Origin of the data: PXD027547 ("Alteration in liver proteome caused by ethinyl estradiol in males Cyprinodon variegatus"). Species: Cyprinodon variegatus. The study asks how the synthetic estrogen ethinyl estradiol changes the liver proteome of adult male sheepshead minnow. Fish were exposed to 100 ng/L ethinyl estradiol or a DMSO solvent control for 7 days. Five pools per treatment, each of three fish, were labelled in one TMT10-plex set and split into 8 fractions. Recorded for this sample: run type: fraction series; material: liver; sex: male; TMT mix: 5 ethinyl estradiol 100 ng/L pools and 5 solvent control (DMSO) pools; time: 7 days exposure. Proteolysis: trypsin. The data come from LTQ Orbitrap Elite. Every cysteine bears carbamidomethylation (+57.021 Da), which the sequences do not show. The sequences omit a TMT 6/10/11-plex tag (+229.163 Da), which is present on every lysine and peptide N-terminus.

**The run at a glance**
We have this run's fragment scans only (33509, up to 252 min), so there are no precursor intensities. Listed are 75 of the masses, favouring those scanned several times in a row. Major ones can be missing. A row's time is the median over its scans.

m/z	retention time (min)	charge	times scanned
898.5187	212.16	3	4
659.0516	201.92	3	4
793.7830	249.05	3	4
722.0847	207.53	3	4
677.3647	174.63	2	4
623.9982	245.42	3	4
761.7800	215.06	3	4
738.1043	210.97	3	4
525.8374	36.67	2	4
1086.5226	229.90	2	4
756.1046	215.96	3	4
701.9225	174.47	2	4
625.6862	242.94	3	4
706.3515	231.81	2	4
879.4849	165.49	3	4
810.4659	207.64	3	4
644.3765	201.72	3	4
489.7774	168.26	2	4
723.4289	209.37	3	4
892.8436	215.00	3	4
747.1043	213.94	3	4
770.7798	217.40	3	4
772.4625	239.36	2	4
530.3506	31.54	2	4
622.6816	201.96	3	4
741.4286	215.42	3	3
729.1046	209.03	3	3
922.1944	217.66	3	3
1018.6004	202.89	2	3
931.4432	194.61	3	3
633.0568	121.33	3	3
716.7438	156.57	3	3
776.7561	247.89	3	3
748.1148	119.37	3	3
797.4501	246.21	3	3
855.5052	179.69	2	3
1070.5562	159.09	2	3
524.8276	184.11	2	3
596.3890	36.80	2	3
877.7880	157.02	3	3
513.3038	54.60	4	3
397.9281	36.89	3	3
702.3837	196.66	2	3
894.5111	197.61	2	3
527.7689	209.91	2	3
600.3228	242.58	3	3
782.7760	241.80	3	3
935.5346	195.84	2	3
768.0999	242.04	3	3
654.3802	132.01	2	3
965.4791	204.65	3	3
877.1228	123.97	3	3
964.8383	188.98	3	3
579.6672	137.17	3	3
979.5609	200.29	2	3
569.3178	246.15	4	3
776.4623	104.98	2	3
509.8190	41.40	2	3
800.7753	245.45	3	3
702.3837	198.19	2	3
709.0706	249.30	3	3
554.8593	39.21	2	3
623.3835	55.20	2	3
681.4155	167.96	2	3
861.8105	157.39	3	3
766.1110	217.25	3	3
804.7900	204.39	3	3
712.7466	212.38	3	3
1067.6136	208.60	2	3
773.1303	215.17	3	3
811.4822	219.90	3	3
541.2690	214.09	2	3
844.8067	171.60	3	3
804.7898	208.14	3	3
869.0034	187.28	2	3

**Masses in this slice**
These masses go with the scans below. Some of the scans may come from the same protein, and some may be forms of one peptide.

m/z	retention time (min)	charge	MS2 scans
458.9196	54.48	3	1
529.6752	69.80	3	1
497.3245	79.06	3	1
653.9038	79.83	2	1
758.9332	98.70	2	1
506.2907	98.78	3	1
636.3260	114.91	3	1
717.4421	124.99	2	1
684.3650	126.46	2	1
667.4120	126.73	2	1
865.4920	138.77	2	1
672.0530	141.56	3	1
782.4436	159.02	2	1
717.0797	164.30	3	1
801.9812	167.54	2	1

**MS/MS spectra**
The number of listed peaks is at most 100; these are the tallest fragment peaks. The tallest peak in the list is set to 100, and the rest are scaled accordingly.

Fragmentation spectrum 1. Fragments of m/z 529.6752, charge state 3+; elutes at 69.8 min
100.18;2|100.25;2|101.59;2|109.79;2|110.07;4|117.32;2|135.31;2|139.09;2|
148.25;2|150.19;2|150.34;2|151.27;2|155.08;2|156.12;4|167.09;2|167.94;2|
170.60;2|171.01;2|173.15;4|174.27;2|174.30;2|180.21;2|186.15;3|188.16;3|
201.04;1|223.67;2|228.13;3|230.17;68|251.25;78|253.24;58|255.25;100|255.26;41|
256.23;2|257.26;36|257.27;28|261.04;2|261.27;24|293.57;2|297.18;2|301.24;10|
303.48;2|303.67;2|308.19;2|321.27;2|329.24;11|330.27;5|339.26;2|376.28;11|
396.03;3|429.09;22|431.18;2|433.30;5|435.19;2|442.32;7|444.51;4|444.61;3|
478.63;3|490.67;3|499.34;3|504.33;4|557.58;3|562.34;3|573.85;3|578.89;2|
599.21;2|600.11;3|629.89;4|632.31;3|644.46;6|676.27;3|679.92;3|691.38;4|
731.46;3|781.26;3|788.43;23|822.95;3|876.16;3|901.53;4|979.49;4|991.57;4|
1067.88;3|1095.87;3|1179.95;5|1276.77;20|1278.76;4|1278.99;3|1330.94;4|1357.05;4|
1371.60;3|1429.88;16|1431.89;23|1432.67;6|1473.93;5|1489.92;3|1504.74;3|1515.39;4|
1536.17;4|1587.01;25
Potential peptides:
1. VIKPEEGK, 90%
From: GTP-binding protein Rheb (A0A3Q2DLH3)
Peak assignments:
230.17	tag ion
301.24	a1
329.24	b1
376.28	y1
433.30	y2
442.32	b2
504.33	b5-H2O++
562.34	y3
629.89	y7++
691.38	y4
788.43	y5
1587.01	prec

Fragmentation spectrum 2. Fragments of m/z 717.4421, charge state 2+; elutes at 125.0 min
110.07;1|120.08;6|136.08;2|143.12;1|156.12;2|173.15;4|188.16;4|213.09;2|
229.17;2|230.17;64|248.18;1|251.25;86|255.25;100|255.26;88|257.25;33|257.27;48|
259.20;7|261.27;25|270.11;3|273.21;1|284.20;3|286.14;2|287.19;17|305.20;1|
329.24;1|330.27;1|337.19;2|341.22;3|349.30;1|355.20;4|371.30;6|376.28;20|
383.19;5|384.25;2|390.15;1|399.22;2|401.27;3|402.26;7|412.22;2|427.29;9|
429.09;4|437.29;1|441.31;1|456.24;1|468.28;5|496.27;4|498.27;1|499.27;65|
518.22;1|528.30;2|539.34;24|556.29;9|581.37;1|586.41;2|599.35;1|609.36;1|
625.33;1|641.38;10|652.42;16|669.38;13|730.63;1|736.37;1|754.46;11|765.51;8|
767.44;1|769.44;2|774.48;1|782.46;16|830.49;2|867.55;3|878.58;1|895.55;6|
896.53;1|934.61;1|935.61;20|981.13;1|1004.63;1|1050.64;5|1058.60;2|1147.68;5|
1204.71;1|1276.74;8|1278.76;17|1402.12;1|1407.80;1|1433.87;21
Potential peptides:
1. GPN[Deamidated]GLLIYK, 99%
From: NADH-cytochrome b5 reductase (A0A3Q2EK63)
Peak assignments:
136.08	imm Y
230.17	tag ion
259.20	a1
270.11	internal PN[Deamidated]G
284.20	internal GLL
286.14	internal N[Deamidated]GL
287.19	b1
376.28	y1
383.19	internal PN[Deamidated]GL
384.25	b2
399.22	internal N[Deamidated]GLL
496.27	internal PN[Deamidated]GLL
499.27	b3
528.30	a4
539.34	y2
556.29	b4
609.36	internal PN[Deamidated]GLLI
641.38	a5
652.42	y3
669.38	b5
754.46	a6
765.51	y4
782.46	b6
867.55	a7
878.58	y5
895.55	b7
935.61	y6
1050.64	y7
1058.60	b8
1147.68	y8
1433.87	prec

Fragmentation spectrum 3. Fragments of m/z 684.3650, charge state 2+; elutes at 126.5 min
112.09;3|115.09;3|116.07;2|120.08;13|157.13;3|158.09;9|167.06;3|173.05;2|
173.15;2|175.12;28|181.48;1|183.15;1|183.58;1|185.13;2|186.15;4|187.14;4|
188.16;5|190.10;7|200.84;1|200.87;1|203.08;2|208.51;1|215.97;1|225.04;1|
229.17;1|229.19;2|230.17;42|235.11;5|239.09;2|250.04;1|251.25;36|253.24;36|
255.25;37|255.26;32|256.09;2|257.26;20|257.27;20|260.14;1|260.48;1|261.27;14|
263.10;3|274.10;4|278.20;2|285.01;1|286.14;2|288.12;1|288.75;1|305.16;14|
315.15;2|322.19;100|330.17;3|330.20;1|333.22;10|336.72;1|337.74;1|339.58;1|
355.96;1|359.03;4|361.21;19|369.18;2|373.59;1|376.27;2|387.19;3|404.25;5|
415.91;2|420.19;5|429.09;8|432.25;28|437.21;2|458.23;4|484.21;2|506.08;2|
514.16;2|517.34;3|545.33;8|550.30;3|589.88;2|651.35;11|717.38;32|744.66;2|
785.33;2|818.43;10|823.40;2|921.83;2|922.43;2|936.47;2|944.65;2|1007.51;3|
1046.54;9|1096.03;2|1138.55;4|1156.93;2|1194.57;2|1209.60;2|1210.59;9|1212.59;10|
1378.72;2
Potential peptides:
1. MAIGDTIDFR, 99%
From: NADH-cytochrome b5 reductase (A0A3Q2EK63)
Peak assignments:
112.09	imm R-NH3
120.08	imm F
157.13	internal AI-CO
158.09	y1-NH3
173.05	internal GD
175.12	y1
185.13	internal AI
230.17	tag ion
235.11	internal DF-CO
256.09	internal GDT-H2O
263.10	internal DF
274.10	internal GDT
286.14	internal IGD
305.16	y2-NH3
322.19	y2
330.17	internal DTI
333.22	a1
361.21	b1
387.19	internal IGDT
404.25	a2
420.19	y3-NH3
432.25	b2
437.21	y3
517.34	a3
545.33	b3
550.30	y4
651.35	y5
717.38	b5
818.43	b6
823.40	y7
936.47	y8
1007.51	y9
1046.54	b8

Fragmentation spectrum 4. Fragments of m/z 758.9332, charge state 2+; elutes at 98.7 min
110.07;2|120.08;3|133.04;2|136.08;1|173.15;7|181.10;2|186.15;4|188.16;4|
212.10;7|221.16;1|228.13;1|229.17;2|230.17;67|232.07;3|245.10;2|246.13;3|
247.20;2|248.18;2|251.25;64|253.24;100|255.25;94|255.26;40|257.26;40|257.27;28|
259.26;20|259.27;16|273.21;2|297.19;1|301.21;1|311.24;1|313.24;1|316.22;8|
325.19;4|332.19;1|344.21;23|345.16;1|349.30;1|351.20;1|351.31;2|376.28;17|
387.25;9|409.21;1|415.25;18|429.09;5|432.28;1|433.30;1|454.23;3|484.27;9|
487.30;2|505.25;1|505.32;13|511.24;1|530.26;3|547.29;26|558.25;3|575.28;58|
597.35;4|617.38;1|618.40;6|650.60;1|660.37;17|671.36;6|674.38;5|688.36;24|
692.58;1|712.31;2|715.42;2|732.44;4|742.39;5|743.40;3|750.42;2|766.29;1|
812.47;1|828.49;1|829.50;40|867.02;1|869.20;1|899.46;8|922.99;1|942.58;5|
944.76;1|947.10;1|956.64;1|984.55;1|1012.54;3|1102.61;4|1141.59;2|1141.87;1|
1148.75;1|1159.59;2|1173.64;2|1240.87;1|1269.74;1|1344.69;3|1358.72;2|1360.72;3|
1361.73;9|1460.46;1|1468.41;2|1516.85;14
Potential peptides:
1. NACLPNLEK, 99%
From: NADH-cytochrome b5 reductase (A0A3Q2EK63)
Peak assignments:
133.04	imm C(cam)
230.17	tag ion
316.22	a1
325.19	internal LPN
344.21	b1
345.16	internal ACL
376.28	y1
387.25	a2
415.25	b2
454.23	internal PNLE
487.30	y2-H2O
505.32	y2
547.29	a3
558.25	b3-NH3
575.28	b3
618.40	y3
660.37	a4
688.36	b4
715.42	y4-NH3
732.44	y4
750.42	prec-NH3++
812.47	y5-NH3
829.50	y5
899.46	b6
942.58	y6
984.55	a7
1012.54	b7
1102.61	y7
1141.59	b8
1173.64	y8
1516.85	prec

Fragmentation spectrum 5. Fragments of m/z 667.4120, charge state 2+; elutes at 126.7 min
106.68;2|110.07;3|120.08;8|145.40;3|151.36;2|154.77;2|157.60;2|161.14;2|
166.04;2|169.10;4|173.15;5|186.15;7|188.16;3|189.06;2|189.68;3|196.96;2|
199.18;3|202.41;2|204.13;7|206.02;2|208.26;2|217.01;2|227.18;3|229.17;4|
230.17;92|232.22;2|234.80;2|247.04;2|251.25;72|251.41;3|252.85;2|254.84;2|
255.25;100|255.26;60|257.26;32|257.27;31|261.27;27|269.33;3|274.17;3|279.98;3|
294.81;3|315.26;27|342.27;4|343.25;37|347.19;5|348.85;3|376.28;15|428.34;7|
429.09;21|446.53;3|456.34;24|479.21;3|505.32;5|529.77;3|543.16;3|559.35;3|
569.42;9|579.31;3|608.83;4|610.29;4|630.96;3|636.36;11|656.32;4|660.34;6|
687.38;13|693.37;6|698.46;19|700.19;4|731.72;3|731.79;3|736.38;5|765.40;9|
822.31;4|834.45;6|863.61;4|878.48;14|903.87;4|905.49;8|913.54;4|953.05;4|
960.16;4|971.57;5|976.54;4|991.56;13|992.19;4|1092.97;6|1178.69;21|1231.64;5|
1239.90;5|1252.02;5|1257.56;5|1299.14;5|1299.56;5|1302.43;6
Potential peptides:
1. IILEMEK, 99%
From: GTP-binding protein Rheb (A0A3Q2DLH3)
Peak assignments:
230.17	tag ion
315.26	a1
343.25	b1
376.28	y1
428.34	a2
456.34	b2
505.32	y2
569.42	b3
636.36	y3
698.46	b4
765.40	y4
878.48	y5
991.56	y6

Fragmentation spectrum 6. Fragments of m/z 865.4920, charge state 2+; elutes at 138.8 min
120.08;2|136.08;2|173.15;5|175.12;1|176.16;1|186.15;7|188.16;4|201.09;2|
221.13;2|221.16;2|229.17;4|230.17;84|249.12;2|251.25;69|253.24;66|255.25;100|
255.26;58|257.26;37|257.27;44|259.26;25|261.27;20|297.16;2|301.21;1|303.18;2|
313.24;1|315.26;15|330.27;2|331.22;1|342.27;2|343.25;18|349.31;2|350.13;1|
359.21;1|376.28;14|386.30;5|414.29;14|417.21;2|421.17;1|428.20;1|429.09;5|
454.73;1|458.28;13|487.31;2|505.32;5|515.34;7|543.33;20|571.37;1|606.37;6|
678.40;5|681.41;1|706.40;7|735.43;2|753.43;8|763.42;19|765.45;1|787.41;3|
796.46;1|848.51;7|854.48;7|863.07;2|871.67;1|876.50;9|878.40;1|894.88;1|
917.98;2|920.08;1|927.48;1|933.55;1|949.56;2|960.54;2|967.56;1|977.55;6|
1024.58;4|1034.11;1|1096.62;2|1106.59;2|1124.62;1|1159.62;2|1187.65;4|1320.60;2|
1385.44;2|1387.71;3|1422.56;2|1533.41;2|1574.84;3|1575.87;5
Potential peptides:
1. LAEYGLTFTEK, 99%
From: Non-selective voltage-gated ion channel VDAC2 (A0A3Q2G6M1)
Peak assignments:
120.08	imm F
136.08	imm Y
230.17	tag ion
315.26	a1
343.25	b1
350.13	internal EYG
376.28	y1
386.30	a2
414.29	b2
421.17	internal AEYG
487.31	y2-H2O
505.32	y2
515.34	a3
543.33	b3
606.37	y3
678.40	a4
706.40	b4
735.43	y4-H2O
753.43	y4
763.42	b5
848.51	a6
854.48	y5
876.50	b6
949.56	y6-H2O
967.56	y6
977.55	b7
1024.58	y7
1096.62	a8
1124.62	b8
1187.65	y8

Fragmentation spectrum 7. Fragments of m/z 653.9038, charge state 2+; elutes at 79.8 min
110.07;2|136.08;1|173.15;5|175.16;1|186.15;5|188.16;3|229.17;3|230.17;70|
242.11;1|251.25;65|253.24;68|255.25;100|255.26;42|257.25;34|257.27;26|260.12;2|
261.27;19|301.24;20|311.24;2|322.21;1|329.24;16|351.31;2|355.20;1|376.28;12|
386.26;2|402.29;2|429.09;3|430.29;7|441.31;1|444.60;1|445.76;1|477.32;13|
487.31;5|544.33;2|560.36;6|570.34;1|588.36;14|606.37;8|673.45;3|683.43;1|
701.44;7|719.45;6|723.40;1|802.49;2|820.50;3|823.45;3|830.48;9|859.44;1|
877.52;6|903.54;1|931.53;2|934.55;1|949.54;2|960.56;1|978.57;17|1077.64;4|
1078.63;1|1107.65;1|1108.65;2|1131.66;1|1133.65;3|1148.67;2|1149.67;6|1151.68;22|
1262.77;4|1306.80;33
Potential peptides:
1. VTGTLETK, 99%
From: Non-selective voltage-gated ion channel VDAC2 (A0A3Q2G6M1)
Peak assignments:
230.17	tag ion
242.11	internal TGT-H2O
260.12	internal TGT
301.24	a1
329.24	b1
376.28	y1
402.29	a2
430.29	b2
477.32	y2
487.31	b3
560.36	a4
570.34	b4-H2O
588.36	b4
606.37	y3
673.45	a5
683.43	b5-H2O
701.44	b5
719.45	y4
802.49	y5-H2O
820.50	y5
830.48	b6
877.52	y6
903.54	a7
931.53	b7
960.56	y7-H2O
978.57	y7
1306.80	prec

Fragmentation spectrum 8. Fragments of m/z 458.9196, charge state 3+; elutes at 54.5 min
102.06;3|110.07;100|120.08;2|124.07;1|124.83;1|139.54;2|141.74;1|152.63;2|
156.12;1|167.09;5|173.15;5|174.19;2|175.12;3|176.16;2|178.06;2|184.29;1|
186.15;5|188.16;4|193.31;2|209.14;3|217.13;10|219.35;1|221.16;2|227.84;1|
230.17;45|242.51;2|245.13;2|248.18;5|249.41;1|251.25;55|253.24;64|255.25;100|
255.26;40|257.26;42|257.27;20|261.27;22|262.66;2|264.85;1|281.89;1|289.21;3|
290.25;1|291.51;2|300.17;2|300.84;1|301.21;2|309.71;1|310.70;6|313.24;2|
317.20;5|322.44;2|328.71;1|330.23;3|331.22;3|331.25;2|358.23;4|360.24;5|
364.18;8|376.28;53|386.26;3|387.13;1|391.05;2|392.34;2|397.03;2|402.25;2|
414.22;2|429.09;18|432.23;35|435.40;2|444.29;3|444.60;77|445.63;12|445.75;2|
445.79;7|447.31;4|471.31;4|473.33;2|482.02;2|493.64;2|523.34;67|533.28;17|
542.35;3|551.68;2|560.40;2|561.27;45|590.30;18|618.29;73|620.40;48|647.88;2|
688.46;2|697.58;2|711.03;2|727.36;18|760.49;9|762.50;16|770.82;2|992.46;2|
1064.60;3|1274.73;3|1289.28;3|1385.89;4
Potential peptides:
1. SDEGHPFK, 99%
From: Reticulon (A0A3Q2DR93)
Peak assignments:
102.06	imm E
110.07	imm H
120.08	imm F
230.17	tag ion
289.21	a1
310.70	y3++
317.20	b1
376.28	y1
414.22	b2-H2O
432.23	b2
523.34	y2
533.28	a3
561.27	b3
590.30	a4
618.29	b4
620.40	y3

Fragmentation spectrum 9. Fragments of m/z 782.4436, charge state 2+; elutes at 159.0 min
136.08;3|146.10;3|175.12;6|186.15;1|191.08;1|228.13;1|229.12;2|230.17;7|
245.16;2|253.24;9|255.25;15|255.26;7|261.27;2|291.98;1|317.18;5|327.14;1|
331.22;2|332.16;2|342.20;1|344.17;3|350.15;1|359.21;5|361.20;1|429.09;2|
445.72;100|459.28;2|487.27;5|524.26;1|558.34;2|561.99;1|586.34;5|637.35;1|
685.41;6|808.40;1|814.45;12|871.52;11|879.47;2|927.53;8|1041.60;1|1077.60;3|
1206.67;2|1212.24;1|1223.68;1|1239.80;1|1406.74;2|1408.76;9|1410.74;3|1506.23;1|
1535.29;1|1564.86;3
Potential peptides:
1. EQVVELLYWR, 99%
From: Reticulon (A0A3Q2DR93)
Peak assignments:
136.08	imm Y
175.12	y1
230.17	tag ion
331.22	a1
342.20	internal VEL
344.17	y2-NH3
359.21	b1
361.20	y2
459.28	a2
487.27	b2
524.26	y3
558.34	a3
586.34	b3
637.35	y4
685.41	b4
814.45	b5
879.47	y6
927.53	b6
1077.60	y8

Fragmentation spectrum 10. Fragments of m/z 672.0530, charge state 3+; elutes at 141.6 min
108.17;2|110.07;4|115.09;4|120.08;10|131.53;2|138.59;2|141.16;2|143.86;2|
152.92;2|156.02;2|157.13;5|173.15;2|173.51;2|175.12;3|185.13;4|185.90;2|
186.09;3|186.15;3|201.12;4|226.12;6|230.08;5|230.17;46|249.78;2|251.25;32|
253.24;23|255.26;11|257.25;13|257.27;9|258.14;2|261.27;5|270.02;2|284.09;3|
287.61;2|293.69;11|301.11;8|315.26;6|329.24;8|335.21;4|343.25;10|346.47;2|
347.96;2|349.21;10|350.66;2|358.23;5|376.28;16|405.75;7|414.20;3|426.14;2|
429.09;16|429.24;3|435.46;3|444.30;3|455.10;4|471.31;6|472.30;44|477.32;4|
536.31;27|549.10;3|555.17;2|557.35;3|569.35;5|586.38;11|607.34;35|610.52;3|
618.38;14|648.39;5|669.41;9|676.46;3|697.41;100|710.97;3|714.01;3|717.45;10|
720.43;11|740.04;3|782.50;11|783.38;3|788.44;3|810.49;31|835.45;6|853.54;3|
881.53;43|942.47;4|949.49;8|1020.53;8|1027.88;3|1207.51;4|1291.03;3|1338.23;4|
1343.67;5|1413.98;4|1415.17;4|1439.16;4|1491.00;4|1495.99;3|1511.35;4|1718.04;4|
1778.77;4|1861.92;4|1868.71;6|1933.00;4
Potential peptides:
1. LEPQIAIANDLACK, 99%
From: Perilipin (A0A3Q2E7Y8)
Peak assignments:
157.13	internal IA-CO
185.13	internal IA
186.09	internal AN
226.12	internal PQ
230.08	internal ND
230.17	tag ion
301.11	internal AND
315.26	a1
343.25	b1
376.28	y1
414.20	internal IAND
444.30	a2
472.30	b2
536.31	y2
569.35	b3
607.34	y3
669.41	a4
697.41	b4
720.43	y4
782.50	a5
810.49	b5
835.45	y5
881.53	b6
949.49	y6
1020.53	y7

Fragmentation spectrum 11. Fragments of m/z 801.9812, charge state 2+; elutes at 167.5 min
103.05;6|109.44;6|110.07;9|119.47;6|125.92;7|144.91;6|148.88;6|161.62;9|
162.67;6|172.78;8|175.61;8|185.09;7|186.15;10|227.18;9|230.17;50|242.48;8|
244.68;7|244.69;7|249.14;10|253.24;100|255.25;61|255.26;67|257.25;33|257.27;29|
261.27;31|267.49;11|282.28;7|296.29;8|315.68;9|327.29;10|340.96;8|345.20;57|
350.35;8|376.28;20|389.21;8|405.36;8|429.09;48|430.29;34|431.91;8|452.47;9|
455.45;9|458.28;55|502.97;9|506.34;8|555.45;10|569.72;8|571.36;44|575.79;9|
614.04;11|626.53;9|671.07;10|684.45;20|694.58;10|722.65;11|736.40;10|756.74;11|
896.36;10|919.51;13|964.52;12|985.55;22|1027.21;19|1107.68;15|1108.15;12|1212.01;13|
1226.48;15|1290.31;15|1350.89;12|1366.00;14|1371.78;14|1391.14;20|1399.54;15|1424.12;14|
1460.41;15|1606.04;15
Potential peptides:
1. DILLWDELK, 75%
From: NADH-cytochrome b5 reductase (A0A3Q2EK63), if the peptide is right
Peak assignments:
230.17	tag ion
345.20	b1
376.28	y1
430.29	a2
458.28	b2
571.36	b3
684.45	b4
919.51	y5
985.55	b6

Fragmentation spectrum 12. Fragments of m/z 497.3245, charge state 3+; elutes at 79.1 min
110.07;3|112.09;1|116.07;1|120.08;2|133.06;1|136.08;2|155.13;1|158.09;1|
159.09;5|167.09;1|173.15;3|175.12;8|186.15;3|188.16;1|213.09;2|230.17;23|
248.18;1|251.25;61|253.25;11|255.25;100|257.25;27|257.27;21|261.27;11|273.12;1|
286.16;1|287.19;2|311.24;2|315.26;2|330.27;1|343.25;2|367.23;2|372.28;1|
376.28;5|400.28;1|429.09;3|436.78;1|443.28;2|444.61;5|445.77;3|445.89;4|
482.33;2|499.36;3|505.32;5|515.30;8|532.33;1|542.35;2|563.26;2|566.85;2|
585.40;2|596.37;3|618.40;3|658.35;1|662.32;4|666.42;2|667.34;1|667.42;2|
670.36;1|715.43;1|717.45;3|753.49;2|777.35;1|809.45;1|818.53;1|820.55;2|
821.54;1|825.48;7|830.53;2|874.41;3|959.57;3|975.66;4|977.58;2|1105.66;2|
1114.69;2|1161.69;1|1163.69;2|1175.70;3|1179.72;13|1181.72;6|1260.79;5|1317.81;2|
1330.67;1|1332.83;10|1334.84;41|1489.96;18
Potential peptides:
1. GLDKIEK, 90%
From: Perilipin (A0A3Q2E7Y8)
Peak assignments:
230.17	tag ion
287.19	b1
372.28	a2
376.28	y1
400.28	b2
436.78	b4++
505.32	y2
515.30	b3
618.40	y3
975.66	y4
1114.69	b6
1489.96	prec

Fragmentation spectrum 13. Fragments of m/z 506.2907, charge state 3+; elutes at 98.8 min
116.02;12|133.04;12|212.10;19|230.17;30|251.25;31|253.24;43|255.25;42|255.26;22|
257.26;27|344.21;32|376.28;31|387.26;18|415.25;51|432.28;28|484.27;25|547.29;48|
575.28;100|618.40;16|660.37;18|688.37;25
The same neutral mass as scan 4, at another charge and at about the same time. Recurring here: that scan's b1, b2, b3, b4, y1 and y3.
Potential peptides:
1. NACLPNLEK, 99%
From: NADH-cytochrome b5 reductase (A0A3Q2EK63)
Peak assignments:
133.04	imm C(cam)
212.10	internal PN
230.17	tag ion
344.21	b1
376.28	y1
387.26	a2
415.25	b2
547.29	a3
575.28	b3
618.40	y3
660.37	a4
688.37	b4

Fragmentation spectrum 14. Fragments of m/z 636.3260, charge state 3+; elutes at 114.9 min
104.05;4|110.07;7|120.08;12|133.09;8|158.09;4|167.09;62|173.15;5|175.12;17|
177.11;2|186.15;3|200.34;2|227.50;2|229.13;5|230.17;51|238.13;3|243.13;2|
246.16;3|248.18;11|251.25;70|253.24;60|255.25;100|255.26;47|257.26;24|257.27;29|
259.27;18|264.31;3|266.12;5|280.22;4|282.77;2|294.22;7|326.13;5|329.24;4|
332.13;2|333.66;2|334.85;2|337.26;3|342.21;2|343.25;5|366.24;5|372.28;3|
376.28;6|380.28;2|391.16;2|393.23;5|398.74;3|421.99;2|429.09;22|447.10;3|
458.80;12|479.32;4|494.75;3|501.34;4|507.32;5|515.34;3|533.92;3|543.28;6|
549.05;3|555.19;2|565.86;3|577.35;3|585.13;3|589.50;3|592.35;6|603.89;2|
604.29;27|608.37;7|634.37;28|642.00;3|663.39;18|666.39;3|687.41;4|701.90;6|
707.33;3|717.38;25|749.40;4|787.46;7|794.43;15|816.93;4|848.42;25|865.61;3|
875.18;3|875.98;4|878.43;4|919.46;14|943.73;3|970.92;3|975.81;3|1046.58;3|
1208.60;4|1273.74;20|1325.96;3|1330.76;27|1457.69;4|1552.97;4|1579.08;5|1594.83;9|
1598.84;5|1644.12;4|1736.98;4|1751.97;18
Potential peptides: no peptide assigned
A peptide near this m/z would explain some peaks: KISEIEDGAFLAR (3+, m/z 636.37): y1 175.12, y2 246.16, y5 577.35, y6 634.37, y8 878.43, b7 1273.74, b8 1330.76

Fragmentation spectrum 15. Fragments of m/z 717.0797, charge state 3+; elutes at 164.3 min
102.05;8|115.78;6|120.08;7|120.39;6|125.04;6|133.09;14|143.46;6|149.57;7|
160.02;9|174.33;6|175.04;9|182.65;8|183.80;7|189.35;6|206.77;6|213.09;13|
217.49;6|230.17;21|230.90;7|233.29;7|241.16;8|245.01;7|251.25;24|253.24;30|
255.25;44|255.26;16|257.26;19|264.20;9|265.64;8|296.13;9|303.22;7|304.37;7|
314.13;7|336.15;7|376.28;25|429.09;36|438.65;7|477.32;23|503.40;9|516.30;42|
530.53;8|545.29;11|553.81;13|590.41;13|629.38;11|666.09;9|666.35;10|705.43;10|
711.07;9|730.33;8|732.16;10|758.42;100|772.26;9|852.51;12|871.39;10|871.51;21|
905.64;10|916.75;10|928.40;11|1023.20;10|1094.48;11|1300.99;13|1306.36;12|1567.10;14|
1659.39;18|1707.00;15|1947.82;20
Potential peptides:
1. ATNIEILPDTFDLTK, 99%
From: Cold shock domain-containing protein E1 (A0A3Q2C723)
Peak assignments:
102.05	imm E
120.08	imm F
230.17	tag ion
296.13	internal PDT-H2O
314.13	internal PDT
376.28	y1
477.32	y2
516.30	b3
590.41	y3
629.38	b4
705.43	y4
711.07	prec-H2O+++
758.42	b5
852.51	y5
871.51	b6

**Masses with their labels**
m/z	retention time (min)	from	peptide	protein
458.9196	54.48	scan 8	SDEGHPFK	Reticulon (A0A3Q2DR93)
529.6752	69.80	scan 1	VIKPEEGK	GTP-binding protein Rheb (A0A3Q2DLH3)
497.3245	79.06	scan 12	GLDKIEK	Perilipin (A0A3Q2E7Y8)
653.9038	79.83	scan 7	VTGTLETK	Non-selective voltage-gated ion channel VDAC2 (A0A3Q2G6M1)
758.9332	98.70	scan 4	NACLPNLEK	NADH-cytochrome b5 reductase (A0A3Q2EK63)
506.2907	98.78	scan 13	NACLPNLEK	NADH-cytochrome b5 reductase (A0A3Q2EK63)
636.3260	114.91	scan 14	unknown	-
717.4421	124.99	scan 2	GPN[Deamidated]GLLIYK	NADH-cytochrome b5 reductase (A0A3Q2EK63)
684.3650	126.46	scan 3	MAIGDTIDFR	NADH-cytochrome b5 reductase (A0A3Q2EK63)
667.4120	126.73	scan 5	IILEMEK	GTP-binding protein Rheb (A0A3Q2DLH3)
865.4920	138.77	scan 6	LAEYGLTFTEK	Non-selective voltage-gated ion channel VDAC2 (A0A3Q2G6M1)
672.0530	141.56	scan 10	LEPQIAIANDLACK	Perilipin (A0A3Q2E7Y8)
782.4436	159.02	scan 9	EQVVELLYWR	Reticulon (A0A3Q2DR93)
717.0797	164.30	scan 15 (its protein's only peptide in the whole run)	ATNIEILPDTFDLTK	Cold shock domain-containing protein E1 (A0A3Q2C723) (rests on one peptide)
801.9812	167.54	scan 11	DILLWDELK (uncertain)	NADH-cytochrome b5 reductase (A0A3Q2EK63), if the peptide is right

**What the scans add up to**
- Scans 1 and 5: 2 peptides of GTP-binding protein Rheb (A0A3Q2DLH3). These scans cover residues 128-135 and 163-169 of its 184 residues.
- Scans 2, 3, 4 and 13: 3 peptides of NADH-cytochrome b5 reductase (A0A3Q2EK63). These scans cover residues 137-155 and 285-293 of its 304 residues. Scan 11 may belong here too.
- Scans 6 and 7: 2 peptides of Non-selective voltage-gated ion channel VDAC2 (A0A3Q2G6M1). These scans cover residues 54-61 and 64-74 of its 283 residues.
- Scans 8 and 9: 2 peptides of Reticulon (A0A3Q2DR93). These scans cover residues 17-26 and 81-88 of its 206 residues.
- Scans 10 and 12: 2 peptides of Perilipin (A0A3Q2E7Y8). These scans cover residues 72-92 of its 439 residues.